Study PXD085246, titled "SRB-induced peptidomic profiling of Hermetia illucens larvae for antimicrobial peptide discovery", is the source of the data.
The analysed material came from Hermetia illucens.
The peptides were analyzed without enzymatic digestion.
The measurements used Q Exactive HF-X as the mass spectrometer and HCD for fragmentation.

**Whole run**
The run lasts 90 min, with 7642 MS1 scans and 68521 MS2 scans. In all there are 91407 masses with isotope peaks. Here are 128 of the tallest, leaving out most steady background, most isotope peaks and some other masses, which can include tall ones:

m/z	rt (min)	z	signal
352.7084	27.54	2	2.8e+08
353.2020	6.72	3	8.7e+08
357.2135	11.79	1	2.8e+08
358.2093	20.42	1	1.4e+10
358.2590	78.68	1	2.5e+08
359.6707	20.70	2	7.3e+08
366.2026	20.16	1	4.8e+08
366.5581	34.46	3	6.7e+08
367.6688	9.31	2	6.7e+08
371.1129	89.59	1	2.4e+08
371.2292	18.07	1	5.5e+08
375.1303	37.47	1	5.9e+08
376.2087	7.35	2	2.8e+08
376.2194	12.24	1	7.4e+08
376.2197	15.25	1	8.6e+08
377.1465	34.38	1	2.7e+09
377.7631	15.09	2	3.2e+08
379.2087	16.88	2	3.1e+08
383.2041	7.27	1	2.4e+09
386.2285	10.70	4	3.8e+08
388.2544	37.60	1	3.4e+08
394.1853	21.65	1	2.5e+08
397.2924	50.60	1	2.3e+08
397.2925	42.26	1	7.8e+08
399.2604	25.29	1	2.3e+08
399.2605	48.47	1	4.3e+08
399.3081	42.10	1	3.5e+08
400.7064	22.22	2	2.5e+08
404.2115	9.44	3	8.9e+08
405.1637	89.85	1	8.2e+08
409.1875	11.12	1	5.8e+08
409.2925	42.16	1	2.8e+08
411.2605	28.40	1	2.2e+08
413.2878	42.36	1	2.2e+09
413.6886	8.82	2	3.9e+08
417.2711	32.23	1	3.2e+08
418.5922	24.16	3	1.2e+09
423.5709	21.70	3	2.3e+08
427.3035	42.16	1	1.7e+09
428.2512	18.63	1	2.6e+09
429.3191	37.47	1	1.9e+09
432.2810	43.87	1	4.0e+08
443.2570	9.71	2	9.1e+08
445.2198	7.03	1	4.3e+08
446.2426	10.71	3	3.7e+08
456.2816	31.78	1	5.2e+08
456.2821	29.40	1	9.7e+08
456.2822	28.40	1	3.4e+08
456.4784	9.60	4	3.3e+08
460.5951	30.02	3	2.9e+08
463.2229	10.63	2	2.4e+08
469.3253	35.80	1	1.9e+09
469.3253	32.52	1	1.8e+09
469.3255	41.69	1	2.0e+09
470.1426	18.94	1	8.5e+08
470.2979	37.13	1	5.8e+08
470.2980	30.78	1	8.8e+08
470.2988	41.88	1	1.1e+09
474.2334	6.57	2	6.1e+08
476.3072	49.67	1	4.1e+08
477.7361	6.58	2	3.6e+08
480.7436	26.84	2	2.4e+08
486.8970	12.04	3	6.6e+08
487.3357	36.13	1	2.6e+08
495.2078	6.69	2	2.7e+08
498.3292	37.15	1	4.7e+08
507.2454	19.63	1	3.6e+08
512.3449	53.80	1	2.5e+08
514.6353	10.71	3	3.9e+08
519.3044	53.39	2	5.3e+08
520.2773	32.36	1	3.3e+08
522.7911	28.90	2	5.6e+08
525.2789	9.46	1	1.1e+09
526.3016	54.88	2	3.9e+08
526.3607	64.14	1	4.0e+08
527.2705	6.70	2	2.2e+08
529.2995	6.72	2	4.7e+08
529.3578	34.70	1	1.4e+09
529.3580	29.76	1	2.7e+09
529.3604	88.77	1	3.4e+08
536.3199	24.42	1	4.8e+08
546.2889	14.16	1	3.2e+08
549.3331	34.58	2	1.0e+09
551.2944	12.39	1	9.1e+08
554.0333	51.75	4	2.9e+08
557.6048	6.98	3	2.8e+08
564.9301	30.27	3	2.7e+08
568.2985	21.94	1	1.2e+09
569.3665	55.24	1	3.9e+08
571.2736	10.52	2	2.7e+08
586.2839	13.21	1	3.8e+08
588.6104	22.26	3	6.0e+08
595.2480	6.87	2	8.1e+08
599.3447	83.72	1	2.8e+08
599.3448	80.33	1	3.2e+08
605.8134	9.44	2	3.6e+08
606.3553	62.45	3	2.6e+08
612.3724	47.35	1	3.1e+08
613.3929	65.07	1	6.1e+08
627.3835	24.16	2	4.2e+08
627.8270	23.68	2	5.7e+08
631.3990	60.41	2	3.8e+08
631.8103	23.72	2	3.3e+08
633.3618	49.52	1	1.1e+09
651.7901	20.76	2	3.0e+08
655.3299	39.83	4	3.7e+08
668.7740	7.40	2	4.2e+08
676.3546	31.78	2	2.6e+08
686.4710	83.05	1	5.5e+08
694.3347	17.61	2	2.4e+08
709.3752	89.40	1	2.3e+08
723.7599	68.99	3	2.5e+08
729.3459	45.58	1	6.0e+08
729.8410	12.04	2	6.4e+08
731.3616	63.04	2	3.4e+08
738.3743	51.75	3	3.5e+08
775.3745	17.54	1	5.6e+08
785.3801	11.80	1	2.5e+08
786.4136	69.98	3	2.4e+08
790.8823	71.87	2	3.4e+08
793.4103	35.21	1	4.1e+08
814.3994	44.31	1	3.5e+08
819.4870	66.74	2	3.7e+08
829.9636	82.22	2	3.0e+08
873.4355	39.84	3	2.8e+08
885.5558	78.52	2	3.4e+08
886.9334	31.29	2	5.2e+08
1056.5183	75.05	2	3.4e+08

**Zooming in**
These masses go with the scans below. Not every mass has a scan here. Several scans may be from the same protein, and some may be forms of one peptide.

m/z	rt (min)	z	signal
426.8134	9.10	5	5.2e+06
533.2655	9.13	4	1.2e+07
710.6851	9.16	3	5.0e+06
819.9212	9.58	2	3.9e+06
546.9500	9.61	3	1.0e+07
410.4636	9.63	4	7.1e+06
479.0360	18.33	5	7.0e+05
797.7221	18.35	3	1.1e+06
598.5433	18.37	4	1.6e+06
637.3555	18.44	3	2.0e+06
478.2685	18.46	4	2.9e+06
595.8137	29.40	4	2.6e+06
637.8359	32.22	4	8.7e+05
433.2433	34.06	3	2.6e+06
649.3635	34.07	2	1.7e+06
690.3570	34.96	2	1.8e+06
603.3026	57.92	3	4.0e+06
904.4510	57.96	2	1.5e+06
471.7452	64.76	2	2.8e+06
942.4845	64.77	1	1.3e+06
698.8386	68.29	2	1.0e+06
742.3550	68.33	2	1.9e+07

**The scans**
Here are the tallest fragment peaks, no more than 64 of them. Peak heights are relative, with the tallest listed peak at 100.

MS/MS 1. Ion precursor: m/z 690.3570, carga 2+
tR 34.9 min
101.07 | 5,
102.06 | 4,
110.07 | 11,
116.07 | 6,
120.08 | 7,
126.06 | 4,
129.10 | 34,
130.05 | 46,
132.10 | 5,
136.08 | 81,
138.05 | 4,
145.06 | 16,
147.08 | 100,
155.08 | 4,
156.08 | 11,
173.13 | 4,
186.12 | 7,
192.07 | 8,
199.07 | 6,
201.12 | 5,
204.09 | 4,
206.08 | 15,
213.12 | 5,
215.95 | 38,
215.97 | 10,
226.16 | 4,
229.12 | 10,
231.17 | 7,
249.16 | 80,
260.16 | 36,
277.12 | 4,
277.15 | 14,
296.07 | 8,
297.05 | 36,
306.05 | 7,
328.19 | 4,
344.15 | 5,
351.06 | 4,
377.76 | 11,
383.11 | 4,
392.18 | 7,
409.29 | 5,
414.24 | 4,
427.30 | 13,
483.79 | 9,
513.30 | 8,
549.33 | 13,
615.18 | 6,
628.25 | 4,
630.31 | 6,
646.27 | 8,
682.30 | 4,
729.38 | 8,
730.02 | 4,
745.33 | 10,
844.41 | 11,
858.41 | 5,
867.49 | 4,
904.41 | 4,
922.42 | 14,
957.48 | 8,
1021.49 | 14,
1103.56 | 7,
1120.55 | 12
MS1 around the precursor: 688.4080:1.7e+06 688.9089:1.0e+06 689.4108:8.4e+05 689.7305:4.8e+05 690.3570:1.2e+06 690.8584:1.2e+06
Best match: YIDSEGKEVVIQ
How sure: fairly confident
Source protein: Uncharacterized protein (HERILL_LOCUS151, A0A7R8YLU2)
Peak labels: y1 (147.08), imm(Y) (136.08), a2 (249.16), y1-NH3 (130.05), y2 (260.16), b9 (1021.49), b2 (277.15), b8 (922.42), b10 (1120.55), internal ID (229.12), y10 (1103.56), internal GK (186.12), b3 (392.18), internal ID-CO (201.12), imm(Q) (101.07), internal EVV (328.19), b8-H2O (904.41), internal GKEV (414.24), imm(E) (102.06)

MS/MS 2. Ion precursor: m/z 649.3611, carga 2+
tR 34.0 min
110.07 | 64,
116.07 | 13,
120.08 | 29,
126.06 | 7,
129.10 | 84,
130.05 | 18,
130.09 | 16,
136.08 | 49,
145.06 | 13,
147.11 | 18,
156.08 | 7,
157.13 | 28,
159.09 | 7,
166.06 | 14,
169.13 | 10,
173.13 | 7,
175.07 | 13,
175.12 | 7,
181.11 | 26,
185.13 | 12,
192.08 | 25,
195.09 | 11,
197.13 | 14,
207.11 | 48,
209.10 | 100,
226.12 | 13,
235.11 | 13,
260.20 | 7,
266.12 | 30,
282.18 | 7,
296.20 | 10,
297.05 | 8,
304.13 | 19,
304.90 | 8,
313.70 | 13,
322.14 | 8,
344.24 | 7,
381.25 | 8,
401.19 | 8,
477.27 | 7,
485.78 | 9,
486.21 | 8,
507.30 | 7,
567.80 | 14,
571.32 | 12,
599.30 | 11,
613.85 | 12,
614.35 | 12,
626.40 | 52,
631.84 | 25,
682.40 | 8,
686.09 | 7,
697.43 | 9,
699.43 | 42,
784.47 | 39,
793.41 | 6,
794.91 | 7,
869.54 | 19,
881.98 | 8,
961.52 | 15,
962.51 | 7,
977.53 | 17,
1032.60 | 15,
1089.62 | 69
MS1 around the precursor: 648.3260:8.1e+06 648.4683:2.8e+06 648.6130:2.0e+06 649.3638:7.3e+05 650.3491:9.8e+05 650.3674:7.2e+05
Best match: AHGYGIPIWRK
How sure: confident
Source protein: Uncharacterized protein (HERILL_LOCUS4010, A0A7R8UHX2)
Peak labels: b2 (209.10), y1-H2O (129.10), y9 (1089.62), imm(H) (110.07), imm(Y) (136.08), y5 (699.43), b3 (266.12), a2 (181.11), y7 (869.54), y1 (147.11), y1-NH3 (130.09), y8 (1032.60), b10-NH3^2 (567.80), y10^2+i (614.35), y10^2 (613.85), b6 (599.30), internal HG (195.09), internal GIPI (381.25), y5-NH3 (682.40), b5 (486.21), imm(W) (159.09)

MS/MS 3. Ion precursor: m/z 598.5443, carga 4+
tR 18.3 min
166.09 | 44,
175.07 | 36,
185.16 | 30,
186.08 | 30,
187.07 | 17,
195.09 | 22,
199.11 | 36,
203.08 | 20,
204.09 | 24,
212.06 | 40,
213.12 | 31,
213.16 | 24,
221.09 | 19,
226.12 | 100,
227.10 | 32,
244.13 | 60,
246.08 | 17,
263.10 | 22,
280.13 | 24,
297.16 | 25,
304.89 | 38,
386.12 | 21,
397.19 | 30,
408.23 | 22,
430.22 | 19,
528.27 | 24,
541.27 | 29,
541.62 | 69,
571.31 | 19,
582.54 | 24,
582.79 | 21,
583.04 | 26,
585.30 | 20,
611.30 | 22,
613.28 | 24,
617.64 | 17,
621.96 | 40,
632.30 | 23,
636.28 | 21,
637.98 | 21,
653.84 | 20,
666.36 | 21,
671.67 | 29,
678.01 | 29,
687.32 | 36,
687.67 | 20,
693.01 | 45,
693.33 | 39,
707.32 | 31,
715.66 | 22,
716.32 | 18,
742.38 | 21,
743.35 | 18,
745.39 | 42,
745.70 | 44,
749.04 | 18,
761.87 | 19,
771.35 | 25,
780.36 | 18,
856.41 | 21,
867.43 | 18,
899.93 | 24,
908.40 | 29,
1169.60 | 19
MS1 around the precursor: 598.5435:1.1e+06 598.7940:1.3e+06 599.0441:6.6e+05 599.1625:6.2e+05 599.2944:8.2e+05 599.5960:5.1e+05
Best match: ADKPEKEEDKSILHSEM(ox)KNF
How sure: fairly confident
Source protein: Uncharacterized protein (HERILL_LOCUS151, A0A7R8YLU2)
Peak labels: y17^3 (693.01), y1 (166.09), y7 (908.40), b5 (541.27), parent-CH4SO^4+2i (583.04), b3-H2O (297.16), parent-CH4SO^4 (582.54), y2 (280.13), y2-NH3 (263.10), y10^2 (611.30), y3 (408.23), parent-CH4SO^4+i (582.79), y11-H2O^2 (666.36), b13^2 (742.38), y15^3 (617.64), b2 (187.07)

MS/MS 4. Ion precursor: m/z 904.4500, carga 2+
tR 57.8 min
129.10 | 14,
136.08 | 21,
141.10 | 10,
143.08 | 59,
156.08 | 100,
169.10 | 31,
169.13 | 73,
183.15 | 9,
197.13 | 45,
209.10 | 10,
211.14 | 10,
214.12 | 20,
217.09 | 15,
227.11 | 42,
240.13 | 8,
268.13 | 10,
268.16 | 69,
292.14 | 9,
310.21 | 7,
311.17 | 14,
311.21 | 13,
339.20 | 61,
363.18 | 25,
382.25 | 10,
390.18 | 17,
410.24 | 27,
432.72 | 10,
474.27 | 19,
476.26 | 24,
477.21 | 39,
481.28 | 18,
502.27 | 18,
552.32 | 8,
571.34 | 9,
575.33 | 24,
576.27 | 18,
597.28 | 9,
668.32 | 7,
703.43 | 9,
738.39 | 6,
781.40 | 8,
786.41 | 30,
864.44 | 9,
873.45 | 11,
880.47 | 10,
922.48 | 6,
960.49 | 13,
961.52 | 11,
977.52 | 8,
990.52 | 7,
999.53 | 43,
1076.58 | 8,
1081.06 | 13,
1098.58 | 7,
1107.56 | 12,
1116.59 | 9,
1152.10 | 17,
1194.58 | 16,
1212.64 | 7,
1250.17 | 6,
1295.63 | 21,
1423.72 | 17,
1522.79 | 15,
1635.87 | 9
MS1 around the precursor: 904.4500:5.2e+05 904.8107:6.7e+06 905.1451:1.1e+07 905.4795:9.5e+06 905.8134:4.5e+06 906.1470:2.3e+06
Best match: APSYGYAHGYGIPIWR
How sure: fairly confident
Source protein: Uncharacterized protein (HERILL_LOCUS4010, A0A7R8UHX2)
Peak labels: b2 (169.10), imm(Y) (136.08), y8 (961.52), a2 (141.10), y4 (571.34), y9 (1098.58)

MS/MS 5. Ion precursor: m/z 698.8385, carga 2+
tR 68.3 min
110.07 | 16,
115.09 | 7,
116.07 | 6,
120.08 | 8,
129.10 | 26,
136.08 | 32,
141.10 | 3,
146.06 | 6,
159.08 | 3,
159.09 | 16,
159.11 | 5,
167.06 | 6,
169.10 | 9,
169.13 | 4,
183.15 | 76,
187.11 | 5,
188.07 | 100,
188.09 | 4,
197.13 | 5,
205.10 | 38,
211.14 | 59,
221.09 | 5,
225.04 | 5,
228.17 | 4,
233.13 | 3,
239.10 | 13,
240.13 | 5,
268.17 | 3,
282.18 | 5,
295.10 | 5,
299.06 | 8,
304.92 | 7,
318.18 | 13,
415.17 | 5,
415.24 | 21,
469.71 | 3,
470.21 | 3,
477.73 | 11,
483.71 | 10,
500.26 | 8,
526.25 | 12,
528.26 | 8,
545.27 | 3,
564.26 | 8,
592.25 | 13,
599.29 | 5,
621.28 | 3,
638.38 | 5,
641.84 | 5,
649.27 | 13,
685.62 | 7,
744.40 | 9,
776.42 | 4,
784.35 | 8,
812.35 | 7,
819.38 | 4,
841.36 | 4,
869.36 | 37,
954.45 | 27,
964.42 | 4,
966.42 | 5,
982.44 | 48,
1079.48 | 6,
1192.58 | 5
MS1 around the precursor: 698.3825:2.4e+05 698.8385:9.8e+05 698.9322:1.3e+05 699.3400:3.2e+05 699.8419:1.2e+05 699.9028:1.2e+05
Best match: YGYAHGYGIPIW
How sure: confident
Source protein: Uncharacterized protein (HERILL_LOCUS4010, A0A7R8UHX2)
Peak labels: b9 (982.44), y1 (205.10), b8 (869.36), imm(Y) (136.08), a9 (954.45), y3 (415.24), imm(W) (159.09), imm(H) (110.07), b5 (592.25), y2 (318.18), b6 (649.27), a5 (564.26), b7 (812.35), internal HGYG (415.17), b2 (221.09), b11 (1192.58), a8 (841.36), b9-H2O (964.42), a6 (621.28), internal GIP (268.17)

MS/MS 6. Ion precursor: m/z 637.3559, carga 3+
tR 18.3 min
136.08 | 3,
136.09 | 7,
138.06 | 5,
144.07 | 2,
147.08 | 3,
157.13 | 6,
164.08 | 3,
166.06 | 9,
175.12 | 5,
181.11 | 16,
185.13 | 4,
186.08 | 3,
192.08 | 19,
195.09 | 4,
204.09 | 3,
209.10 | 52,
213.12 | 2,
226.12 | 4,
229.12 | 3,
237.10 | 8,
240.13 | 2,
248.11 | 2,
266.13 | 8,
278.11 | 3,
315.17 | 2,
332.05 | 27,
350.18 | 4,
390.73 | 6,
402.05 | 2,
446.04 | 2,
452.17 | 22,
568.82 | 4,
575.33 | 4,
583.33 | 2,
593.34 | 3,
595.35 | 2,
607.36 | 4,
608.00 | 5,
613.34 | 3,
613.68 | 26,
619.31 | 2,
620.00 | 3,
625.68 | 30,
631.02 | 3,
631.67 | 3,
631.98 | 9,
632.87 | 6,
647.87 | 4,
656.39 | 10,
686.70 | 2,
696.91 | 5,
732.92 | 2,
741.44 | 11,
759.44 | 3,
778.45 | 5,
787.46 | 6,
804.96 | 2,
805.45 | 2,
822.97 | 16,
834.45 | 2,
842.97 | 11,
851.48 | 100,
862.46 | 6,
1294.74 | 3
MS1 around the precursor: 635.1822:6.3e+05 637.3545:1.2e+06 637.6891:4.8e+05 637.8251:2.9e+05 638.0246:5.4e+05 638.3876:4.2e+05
Relative to scan 2, this peptide measures about 612.34 Da heavier. The peaks in common include that scan's b2 and b3. Shifted by that mass: scan 2's y1 to 759.44 (y6 here).
Best match: AHGYGIPIWRKKRAEQ
How sure: fairly confident
Source protein: Uncharacterized protein (HERILL_LOCUS4010, A0A7R8UHX2)
Peak labels: y14^2 (851.48), b2 (209.10), y15^3 (613.68), a2 (181.11), y13^2 (822.97), y12^2 (741.44), y14-NH3^2 (842.97), y10^2 (656.39), b3 (266.13), y10-NH3^2 (647.87), internal HG (195.09), y5-H2O (613.34), imm(Y) (136.08), internal GYG (278.11), y10-NH3 (1294.74), y6 (759.44), y1 (147.08), y12-NH3^2 (732.92), b3-H2O (248.11)

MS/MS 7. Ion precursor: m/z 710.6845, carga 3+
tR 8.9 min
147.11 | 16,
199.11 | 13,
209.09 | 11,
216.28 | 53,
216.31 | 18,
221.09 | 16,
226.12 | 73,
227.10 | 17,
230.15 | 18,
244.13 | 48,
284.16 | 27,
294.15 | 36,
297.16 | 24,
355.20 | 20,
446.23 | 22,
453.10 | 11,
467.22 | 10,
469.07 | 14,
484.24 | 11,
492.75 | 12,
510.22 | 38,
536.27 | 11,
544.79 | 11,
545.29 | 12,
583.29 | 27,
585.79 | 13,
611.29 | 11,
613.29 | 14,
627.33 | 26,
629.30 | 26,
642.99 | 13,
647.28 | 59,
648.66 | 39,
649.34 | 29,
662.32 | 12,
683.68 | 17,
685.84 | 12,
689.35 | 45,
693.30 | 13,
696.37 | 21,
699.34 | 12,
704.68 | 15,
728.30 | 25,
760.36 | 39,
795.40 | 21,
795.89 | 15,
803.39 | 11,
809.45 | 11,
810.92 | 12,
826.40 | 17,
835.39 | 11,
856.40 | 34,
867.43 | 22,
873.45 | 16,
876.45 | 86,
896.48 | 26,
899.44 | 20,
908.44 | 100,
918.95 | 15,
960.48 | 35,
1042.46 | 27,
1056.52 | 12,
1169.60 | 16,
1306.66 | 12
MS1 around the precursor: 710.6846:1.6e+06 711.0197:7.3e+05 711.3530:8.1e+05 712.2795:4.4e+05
Best match: ADKPEKEEDKSILHSEM(ox)K
How sure: confident
Source protein: Uncharacterized protein (HERILL_LOCUS151, A0A7R8YLU2)
Peak labels: y15^2 (908.44), y15-CH4SO^2 (876.45), y5 (647.28), parent-CH4SO^3 (689.35), y6 (760.36), y16^3 (648.66), y4 (510.22), y2 (294.15), y8 (960.48), b9 (1042.46), y8-CH4SO (896.48), b11^2 (629.30), b3-H2O (297.16), y4-CH4SO (446.23), y13^2 (795.40), y6-CH4SO (696.37), internal KPE (355.20), y15-H2O^2 (899.44), y2-CH4SO (230.15), y1 (147.11), y7 (873.45), b16^2 (918.95), parent-H2O^3 (704.68), b10^2 (585.79), b12^2 (685.84), y9^2+i (545.29), b14^2 (810.92), internal PEKE (484.24), y9^2 (544.79), y7-CH4SO (809.45), internal LHSE (467.22)

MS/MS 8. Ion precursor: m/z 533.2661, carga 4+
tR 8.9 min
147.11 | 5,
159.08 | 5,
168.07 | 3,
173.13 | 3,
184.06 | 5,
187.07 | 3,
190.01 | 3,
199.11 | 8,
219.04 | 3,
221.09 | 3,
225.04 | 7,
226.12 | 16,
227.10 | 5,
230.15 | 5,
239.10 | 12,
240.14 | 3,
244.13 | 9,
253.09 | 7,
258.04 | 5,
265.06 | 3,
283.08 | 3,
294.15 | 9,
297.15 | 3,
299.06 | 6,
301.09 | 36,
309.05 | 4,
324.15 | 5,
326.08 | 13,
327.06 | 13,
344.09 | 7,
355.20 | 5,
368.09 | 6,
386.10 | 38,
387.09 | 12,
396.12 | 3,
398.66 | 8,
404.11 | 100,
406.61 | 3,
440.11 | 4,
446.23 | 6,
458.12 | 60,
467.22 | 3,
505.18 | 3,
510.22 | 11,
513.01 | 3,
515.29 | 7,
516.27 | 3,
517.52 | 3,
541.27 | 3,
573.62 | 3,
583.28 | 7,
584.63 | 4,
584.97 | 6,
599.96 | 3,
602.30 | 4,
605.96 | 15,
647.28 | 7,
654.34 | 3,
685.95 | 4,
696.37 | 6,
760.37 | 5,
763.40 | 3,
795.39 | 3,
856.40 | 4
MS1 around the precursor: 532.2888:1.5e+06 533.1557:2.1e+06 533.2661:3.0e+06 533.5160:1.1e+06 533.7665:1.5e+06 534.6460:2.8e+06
The same neutral mass as scan 7, in a different charge state and at about the same time. Shared peaks include that scan's y1, y2, y4, y5, y6 and y13^2.
Best match: ADKPEKEEDKSILHSEM(ox)K
How sure: fairly confident
Source protein: Uncharacterized protein (HERILL_LOCUS151, A0A7R8YLU2)
Peak labels: y15^3 (605.96), y4 (510.22), y2 (294.15), y5 (647.28), y5-CH4SO (583.28), y4-CH4SO (446.23), y6-CH4SO (696.37), y2-CH4SO (230.15), y5^2 (324.15), a2 (159.08), y1 (147.11), y6 (760.37), y10^2 (602.30), b3-H2O (297.15), b2 (187.07), y13-CH4SO^2 (763.40), y13^2 (795.39), y14^3 (573.62)

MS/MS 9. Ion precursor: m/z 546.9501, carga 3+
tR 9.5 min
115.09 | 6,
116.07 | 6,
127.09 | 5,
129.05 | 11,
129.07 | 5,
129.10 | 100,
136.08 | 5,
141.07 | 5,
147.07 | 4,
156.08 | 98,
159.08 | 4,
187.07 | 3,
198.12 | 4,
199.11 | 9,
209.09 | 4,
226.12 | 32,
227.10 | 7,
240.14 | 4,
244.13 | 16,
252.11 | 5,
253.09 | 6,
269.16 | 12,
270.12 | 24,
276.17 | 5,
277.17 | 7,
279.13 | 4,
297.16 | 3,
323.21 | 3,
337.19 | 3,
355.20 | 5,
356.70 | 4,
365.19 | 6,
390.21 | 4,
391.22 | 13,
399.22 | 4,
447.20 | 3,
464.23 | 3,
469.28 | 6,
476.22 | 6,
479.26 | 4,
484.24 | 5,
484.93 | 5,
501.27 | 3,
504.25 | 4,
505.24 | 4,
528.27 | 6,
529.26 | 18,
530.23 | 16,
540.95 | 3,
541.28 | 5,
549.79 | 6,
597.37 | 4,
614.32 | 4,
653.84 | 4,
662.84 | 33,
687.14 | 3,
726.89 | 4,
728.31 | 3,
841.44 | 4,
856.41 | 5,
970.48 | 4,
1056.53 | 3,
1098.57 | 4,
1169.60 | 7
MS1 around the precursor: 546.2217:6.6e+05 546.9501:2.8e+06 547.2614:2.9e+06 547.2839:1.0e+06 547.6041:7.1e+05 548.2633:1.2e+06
Relative to scan 7, this peptide measures about 491.20 Da lighter. Moved by the same mass, divided by the ion's charge: scan 7's y5 to 156.08 (y1 here), y6 to 269.16 (y2 here), y8 to 469.28 (y4 here), y13^2 to 549.79 (y9^2 here), y15^2 to 662.84 (y11^2 here).
Best match: ADKPEKEEDKSILH
How sure: confident
Source protein: Uncharacterized protein (HERILL_LOCUS151, A0A7R8YLU2)
Peak labels: y1 (156.08), y11^2 (662.84), y2 (269.16), y4 (469.28), y9^2 (549.79), internal KPE (355.20), y12^3 (484.93), parent-NH3^3 (541.28), internal PEKE (484.24), a2 (159.08), y5 (597.37), y10^2 (614.32), y11-H2O^2 (653.84), y6^2 (356.70), y7 (841.44), y8 (970.48), y12^2 (726.89), y9 (1098.57), b8^2 (464.23), b2 (187.07), parent-H2O^3 (540.95), internal PEKEED (728.31), b3-H2O (297.16)

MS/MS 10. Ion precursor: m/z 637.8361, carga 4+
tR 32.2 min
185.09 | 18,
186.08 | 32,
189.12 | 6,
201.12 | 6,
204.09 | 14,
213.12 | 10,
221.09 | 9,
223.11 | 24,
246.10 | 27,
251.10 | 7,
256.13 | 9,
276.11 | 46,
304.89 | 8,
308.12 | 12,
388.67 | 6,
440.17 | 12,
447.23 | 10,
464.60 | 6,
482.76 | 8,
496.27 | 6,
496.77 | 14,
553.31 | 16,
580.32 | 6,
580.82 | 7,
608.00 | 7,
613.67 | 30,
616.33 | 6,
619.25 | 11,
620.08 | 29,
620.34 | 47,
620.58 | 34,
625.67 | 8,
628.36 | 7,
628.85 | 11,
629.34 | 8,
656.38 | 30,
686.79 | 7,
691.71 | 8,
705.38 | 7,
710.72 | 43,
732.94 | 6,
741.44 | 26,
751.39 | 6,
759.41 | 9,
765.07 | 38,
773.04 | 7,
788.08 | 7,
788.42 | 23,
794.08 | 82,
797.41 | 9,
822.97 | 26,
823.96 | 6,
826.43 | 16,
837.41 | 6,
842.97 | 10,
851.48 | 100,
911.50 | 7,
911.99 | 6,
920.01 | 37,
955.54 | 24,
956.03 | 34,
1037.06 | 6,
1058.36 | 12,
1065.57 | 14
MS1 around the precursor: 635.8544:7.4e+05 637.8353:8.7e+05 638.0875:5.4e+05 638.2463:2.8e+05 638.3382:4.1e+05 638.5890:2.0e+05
Compared with scan 6, the neutral mass is about 638.27 Da heavier. Recurring here: scan 6's y10^2, y12^2, y13^2, y14^2 and y15^3.
Best match: APSYGYAHGYGIPIWRKKRAEQ
How sure: confident
Source protein: Uncharacterized protein (HERILL_LOCUS4010, A0A7R8UHX2)
Peak labels: y14^2 (851.48), y20^3 (794.08), y21^4+i (620.34), y18^3 (710.72), y19^3 (765.07), y15^2 (920.01), y10^2 (656.38), y15^3 (613.67), y21^4 (620.08), y12^2 (741.44), y13^2 (822.97), y16^2 (955.54), internal SY-CO (223.11), internal PS (185.09), y21^3 (826.43), y18^2 (1065.57), internal SYG (308.12), y14-NH3^2 (842.97), b3 (256.13), internal YG (221.09), y17^3 (691.71), internal SY (251.10), y15-NH3^2 (911.50), y12-NH3^2 (732.94), y17^2 (1037.06)

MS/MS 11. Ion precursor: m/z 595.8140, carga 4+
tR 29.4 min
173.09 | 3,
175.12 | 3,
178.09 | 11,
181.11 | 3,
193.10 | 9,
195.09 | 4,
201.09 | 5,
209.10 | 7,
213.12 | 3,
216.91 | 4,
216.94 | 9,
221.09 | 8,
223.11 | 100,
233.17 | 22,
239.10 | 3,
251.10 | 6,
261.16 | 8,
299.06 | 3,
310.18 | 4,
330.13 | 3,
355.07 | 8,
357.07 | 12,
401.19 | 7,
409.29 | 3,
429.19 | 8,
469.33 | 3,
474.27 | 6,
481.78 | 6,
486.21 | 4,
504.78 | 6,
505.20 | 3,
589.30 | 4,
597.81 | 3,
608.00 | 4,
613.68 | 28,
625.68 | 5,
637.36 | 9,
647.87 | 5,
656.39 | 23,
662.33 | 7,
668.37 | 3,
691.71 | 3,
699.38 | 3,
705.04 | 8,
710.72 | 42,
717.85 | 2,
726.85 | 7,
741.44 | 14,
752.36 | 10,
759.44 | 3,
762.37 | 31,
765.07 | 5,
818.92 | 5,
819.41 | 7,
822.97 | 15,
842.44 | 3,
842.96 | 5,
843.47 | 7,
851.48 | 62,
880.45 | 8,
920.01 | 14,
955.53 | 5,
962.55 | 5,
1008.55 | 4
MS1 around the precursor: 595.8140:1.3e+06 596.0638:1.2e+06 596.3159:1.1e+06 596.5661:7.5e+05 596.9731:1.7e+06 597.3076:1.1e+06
Relative to scan 10, this peptide measures about 168.09 Da lighter. Shared peaks include that scan's y13^2, y14^2, y15^2, y15^3, y16^2, y17^3, y18^3 and y19^3.
Best match: SYGYAHGYGIPIWRKKRAEQ
How sure: confident
Source protein: Uncharacterized protein (HERILL_LOCUS4010, A0A7R8UHX2)
Peak labels: a2 (223.11), y14^2 (851.48), y18^3 (710.72), y15^3 (613.68), y10^2 (656.39), y13^2 (822.97), y12^2 (741.44), y15^2 (920.01), y16^3 (637.36), internal YG-CO (193.10), internal YG (221.09), internal GYAH (429.19), internal AH (209.10), y14-NH3^2+i (843.47), b2 (251.10), y19^3 (765.07), y16^2 (955.53), internal AE (201.09), y14-NH3^2 (842.96), y10-NH3^2 (647.87), internal HG (195.09), b17-H2O^2 (1008.55), internal AH-CO (181.11), y17^3 (691.71), y3-NH3 (330.13), internal AE-CO (173.09), y6 (759.44)

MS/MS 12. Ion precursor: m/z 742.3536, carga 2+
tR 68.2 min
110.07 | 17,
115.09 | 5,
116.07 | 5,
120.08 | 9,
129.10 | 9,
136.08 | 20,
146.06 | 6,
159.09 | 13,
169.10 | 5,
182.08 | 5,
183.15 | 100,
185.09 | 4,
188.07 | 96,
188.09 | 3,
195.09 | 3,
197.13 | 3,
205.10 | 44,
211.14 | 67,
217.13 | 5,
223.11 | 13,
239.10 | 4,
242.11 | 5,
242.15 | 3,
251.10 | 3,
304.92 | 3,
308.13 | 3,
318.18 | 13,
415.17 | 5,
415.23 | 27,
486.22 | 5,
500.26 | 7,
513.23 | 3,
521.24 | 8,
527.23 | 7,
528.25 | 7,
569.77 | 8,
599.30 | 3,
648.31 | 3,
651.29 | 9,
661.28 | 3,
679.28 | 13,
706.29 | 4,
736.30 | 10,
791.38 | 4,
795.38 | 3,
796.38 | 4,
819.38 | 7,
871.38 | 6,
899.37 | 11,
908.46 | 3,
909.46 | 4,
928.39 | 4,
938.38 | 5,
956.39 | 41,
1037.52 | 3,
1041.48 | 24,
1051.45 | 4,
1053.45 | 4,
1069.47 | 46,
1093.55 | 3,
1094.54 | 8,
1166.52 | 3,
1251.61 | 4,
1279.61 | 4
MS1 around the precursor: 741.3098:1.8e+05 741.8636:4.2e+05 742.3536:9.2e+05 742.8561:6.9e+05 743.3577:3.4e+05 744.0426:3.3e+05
Relative to scan 5, this peptide measures about 87.03 Da heavier. Recurring here: that scan's y1, y2 and y3. Moved by the same mass: scan 5's b2 to 308.13 (b3 here), b5 to 679.28 (b6 here), b6 to 736.30 (b7 here), b7 to 899.37 (b8 here), b8 to 956.39 (b9 here).
Best match: SYGYAHGYGIPIW
How sure: confident
Source protein: Uncharacterized protein (HERILL_LOCUS4010, A0A7R8UHX2)
Peak labels: b10 (1069.47), y1 (205.10), b9 (956.39), y3 (415.23), a10 (1041.48), imm(Y) (136.08), imm(H) (110.07), imm(W) (159.09), b6 (679.28), a2 (223.11), y2 (318.18), b8 (899.37), b7 (736.30), a6 (651.29), b9-H2O (938.38), internal HGYG (415.17), b10-H2O (1051.45), a12 (1251.61), b12 (1279.61), a9 (928.39), b6-H2O (661.28), b11 (1166.52), b2 (251.10), b3 (308.13)

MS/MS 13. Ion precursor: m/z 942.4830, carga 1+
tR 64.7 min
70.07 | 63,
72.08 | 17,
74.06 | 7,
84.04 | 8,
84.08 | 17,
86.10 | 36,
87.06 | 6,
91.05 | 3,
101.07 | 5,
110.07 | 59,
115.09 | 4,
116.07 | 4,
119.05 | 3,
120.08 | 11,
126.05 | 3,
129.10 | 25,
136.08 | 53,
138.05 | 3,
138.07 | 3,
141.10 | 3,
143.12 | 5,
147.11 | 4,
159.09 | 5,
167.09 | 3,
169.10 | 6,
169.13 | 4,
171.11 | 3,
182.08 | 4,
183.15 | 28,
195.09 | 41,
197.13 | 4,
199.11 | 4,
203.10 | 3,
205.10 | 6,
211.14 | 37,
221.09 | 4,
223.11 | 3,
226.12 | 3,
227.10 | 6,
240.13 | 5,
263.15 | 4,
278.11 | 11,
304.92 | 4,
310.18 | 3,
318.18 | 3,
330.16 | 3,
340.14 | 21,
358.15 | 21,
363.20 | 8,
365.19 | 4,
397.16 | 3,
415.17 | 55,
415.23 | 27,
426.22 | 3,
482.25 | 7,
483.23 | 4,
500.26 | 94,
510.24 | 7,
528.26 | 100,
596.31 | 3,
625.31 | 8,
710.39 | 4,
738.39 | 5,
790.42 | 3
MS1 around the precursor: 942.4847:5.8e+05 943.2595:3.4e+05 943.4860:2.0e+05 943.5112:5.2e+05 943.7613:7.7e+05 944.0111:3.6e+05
Compared with scan 5, this peptide measures about 454.19 Da lighter. The peaks in common include that scan's y1, y2 and y3. Shifted by that mass: scan 5's b6 to 195.09 (b2 here), b7 to 358.15 (b3 here), b8 to 415.17 (b4 here), b9 to 528.26 (b5 here), b11 to 738.39 (b7 here).
Best match: HGYGIPIW
How sure: confident
Source protein: Uncharacterized protein (HERILL_LOCUS4010, A0A7R8UHX2)
Peak labels: b5 (528.26), a5 (500.26), imm(P) (70.07), imm(H) (110.07), b4 (415.17), imm(Y) (136.08), b2 (195.09), internal IP (211.14), imm(L/I) (86.10), internal IP-CO (183.15), y3 (415.23), b3 (358.15), internal GYG (278.11), b6 (625.31), b5-H2O (510.24), y1 (205.10), internal GI-CO (143.12), b7 (738.39), imm(W) (159.09), internal GY (221.09), a7 (710.39), internal GI (171.11), b4-H2O (397.16), a2 (167.09), a3 (330.16), y2 (318.18)

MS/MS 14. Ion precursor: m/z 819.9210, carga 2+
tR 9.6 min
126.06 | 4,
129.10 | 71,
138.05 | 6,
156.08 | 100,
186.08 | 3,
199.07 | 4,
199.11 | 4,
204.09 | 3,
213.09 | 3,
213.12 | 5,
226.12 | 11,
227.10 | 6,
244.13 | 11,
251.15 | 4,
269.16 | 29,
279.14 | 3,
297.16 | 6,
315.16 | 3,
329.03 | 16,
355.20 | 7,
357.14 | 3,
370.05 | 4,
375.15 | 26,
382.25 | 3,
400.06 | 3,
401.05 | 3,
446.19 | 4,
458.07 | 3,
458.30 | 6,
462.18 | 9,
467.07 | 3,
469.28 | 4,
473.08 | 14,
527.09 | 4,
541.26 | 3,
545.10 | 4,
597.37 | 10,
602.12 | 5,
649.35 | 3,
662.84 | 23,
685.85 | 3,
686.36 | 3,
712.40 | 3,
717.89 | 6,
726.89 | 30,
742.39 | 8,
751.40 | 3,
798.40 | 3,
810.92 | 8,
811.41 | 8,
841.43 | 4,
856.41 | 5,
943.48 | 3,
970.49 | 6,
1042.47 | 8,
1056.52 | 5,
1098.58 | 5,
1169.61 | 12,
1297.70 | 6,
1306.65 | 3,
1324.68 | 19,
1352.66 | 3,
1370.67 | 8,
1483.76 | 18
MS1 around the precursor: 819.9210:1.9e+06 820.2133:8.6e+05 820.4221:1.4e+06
The same neutral mass as scan 9, at another charge and at about the same time. Shared peaks include that scan's y1, y2, y4, y5, y8, y9, y11^2 and y12^2.
Best match: ADKPEKEEDKSILH
How sure: confident
Source protein: Uncharacterized protein (HERILL_LOCUS151, A0A7R8YLU2)
Peak labels: y1 (156.08), y12^2 (726.89), y2 (269.16), y11^2 (662.84), y11 (1324.68), b13 (1483.76), internal DK (244.13), y5 (597.37), b13^2 (742.39), b9 (1042.47), parent-H2O^2 (810.92), b12 (1370.67), parent-NH3^2 (811.41), internal KPE (355.20), b3-H2O (297.16), y12-H2O^2 (717.89), y8 (970.49), internal PE (227.10), y9 (1098.58), y2-H2O (251.15), y4 (469.28), internal PE-CO (199.11), y11-H2O (1306.65), b5 (541.26), y3 (382.25), y6 (712.40), b3 (315.16), b12^2 (685.85), b12-H2O (1352.66), b7 (798.40)

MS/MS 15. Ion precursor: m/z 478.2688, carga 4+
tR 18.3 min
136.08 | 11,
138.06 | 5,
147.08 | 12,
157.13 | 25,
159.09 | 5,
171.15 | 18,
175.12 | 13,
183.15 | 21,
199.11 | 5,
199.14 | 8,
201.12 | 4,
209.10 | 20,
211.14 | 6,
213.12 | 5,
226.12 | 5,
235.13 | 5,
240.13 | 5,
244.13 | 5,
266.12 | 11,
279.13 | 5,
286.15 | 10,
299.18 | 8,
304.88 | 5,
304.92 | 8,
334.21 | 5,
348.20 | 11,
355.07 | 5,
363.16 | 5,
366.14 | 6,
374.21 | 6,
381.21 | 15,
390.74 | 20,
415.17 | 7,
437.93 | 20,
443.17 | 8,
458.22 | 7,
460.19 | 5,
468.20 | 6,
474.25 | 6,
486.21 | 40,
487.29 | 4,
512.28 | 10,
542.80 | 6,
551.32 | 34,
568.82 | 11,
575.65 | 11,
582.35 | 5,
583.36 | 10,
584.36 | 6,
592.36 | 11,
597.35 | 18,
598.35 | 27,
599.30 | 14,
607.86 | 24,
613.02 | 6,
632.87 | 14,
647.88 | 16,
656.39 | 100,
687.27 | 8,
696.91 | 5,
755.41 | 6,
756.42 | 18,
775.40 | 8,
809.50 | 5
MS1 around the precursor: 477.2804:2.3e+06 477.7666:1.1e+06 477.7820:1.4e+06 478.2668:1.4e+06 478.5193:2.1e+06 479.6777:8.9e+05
The same neutral mass as scan 6, at another charge and at about the same time. The peaks in common include that scan's b2, b3, y1 and y10^2.
Best match: AHGYGIPIWRKKRAEQ
How sure: fairly confident
Source protein: Uncharacterized protein (HERILL_LOCUS4010, A0A7R8UHX2)
Peak labels: y10^2 (656.39), b5 (486.21), y8^2 (551.32), y9^2 (607.86), internal IP-CO (183.15), b2 (209.10), y10^3 (437.93), y10-NH3^2 (647.88), b6 (599.30), y1 (147.08), imm(Y) (136.08), b3 (266.12), a5 (458.22), internal HGYG (415.17), y8-NH3^2 (542.80), internal IP (211.14), b5-H2O (468.20), imm(W) (159.09)

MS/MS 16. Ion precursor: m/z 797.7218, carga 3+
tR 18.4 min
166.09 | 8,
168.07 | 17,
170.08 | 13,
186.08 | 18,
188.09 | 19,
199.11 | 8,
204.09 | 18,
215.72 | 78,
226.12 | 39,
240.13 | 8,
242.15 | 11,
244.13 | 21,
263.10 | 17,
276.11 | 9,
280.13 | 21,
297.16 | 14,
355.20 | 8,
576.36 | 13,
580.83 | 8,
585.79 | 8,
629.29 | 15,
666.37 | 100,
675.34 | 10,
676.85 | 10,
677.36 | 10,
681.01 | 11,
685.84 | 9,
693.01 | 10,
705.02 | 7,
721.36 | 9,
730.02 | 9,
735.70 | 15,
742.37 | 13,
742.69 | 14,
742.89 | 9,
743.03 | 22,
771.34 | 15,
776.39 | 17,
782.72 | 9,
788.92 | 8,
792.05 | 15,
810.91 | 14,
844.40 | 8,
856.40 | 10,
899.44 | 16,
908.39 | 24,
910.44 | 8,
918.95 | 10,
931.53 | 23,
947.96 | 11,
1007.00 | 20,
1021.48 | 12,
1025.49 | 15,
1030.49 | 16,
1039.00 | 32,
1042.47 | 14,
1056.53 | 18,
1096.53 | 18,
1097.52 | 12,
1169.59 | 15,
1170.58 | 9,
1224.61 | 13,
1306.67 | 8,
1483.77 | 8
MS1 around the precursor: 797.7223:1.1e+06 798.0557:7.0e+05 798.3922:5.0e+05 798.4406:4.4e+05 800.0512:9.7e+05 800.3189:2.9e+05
Same neutral mass as scan 3, at another charge and at about the same time. Shared peaks include scan 3's b13^2, y1, y2 and y7.
Best match: ADKPEKEEDKSILHSEM(ox)KNF
How sure: confident
Source protein: Uncharacterized protein (HERILL_LOCUS151, A0A7R8YLU2)
Peak labels: y17^2 (1039.00), y7 (908.39), y2 (280.13), y17-CH4SO^2 (1007.00), b18^2 (1056.53), y2-NH3 (263.10), parent-CH4SO^3 (776.39), y17-NH3^2 (1030.49), b11^2 (629.29), y18^3 (735.70), y6 (771.34), parent-NH3^3 (792.05), b9 (1042.47), b3-H2O (297.16), b14^2 (810.91), b13^2 (742.37), y8 (1021.48), y11^2 (675.34), b16^2 (918.95), b12-H2O^2 (676.85), b10 (1170.58), b12^2 (685.84), internal KPE (355.20), b13 (1483.77), y1 (166.09), y7-CH4SO (844.40), b16-NH3^2 (910.44), b10^2 (585.79)

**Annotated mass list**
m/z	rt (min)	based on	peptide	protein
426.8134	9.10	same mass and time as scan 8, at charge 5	ADKPEKEEDKSILHSEM(ox)K	Uncharacterized protein (A0A7R8YLU2)
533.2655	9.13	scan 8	ADKPEKEEDKSILHSEM(ox)K	Uncharacterized protein (A0A7R8YLU2)
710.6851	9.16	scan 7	ADKPEKEEDKSILHSEM(ox)K	Uncharacterized protein (A0A7R8YLU2)
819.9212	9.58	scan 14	ADKPEKEEDKSILH	Uncharacterized protein (A0A7R8YLU2)
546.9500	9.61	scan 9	ADKPEKEEDKSILH	Uncharacterized protein (A0A7R8YLU2)
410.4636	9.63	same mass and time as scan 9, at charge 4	ADKPEKEEDKSILH	Uncharacterized protein (A0A7R8YLU2)
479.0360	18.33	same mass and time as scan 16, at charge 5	ADKPEKEEDKSILHSEM(ox)KNF	Uncharacterized protein (A0A7R8YLU2)
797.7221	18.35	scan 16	ADKPEKEEDKSILHSEM(ox)KNF	Uncharacterized protein (A0A7R8YLU2)
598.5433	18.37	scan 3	ADKPEKEEDKSILHSEM(ox)KNF	Uncharacterized protein (A0A7R8YLU2)
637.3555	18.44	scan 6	AHGYGIPIWRKKRAEQ	Uncharacterized protein (A0A7R8UHX2)
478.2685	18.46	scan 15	AHGYGIPIWRKKRAEQ	Uncharacterized protein (A0A7R8UHX2)
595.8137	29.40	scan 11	SYGYAHGYGIPIWRKKRAEQ	Uncharacterized protein (A0A7R8UHX2)
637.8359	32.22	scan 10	APSYGYAHGYGIPIWRKKRAEQ	Uncharacterized protein (A0A7R8UHX2)
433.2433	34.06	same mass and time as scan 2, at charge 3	AHGYGIPIWRK	Uncharacterized protein (A0A7R8UHX2)
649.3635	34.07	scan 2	AHGYGIPIWRK	Uncharacterized protein (A0A7R8UHX2)
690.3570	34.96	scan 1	YIDSEGKEVVIQ	Uncharacterized protein (A0A7R8YLU2)
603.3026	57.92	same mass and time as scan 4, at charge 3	APSYGYAHGYGIPIWR	Uncharacterized protein (A0A7R8UHX2)
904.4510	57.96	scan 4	APSYGYAHGYGIPIWR	Uncharacterized protein (A0A7R8UHX2)
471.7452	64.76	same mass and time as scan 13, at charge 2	HGYGIPIW	Uncharacterized protein (A0A7R8UHX2)
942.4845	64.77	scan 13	HGYGIPIW	Uncharacterized protein (A0A7R8UHX2)
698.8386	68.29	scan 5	YGYAHGYGIPIW	Uncharacterized protein (A0A7R8UHX2)
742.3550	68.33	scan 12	SYGYAHGYGIPIW	Uncharacterized protein (A0A7R8UHX2)

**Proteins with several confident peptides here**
- Scans 1, 3, 7, 8, 9, 14 and 16: 4 peptides of Uncharacterized protein (HERILL_LOCUS151, A0A7R8YLU2). These scans cover residues 21-40 and 81-92 of its 126 residues.
- Scans 2, 4, 5, 6, 10, 11, 12, 13 and 15: 8 peptides of Uncharacterized protein (HERILL_LOCUS4010, A0A7R8UHX2). These scans cover residues 64-85 of its 85 residues.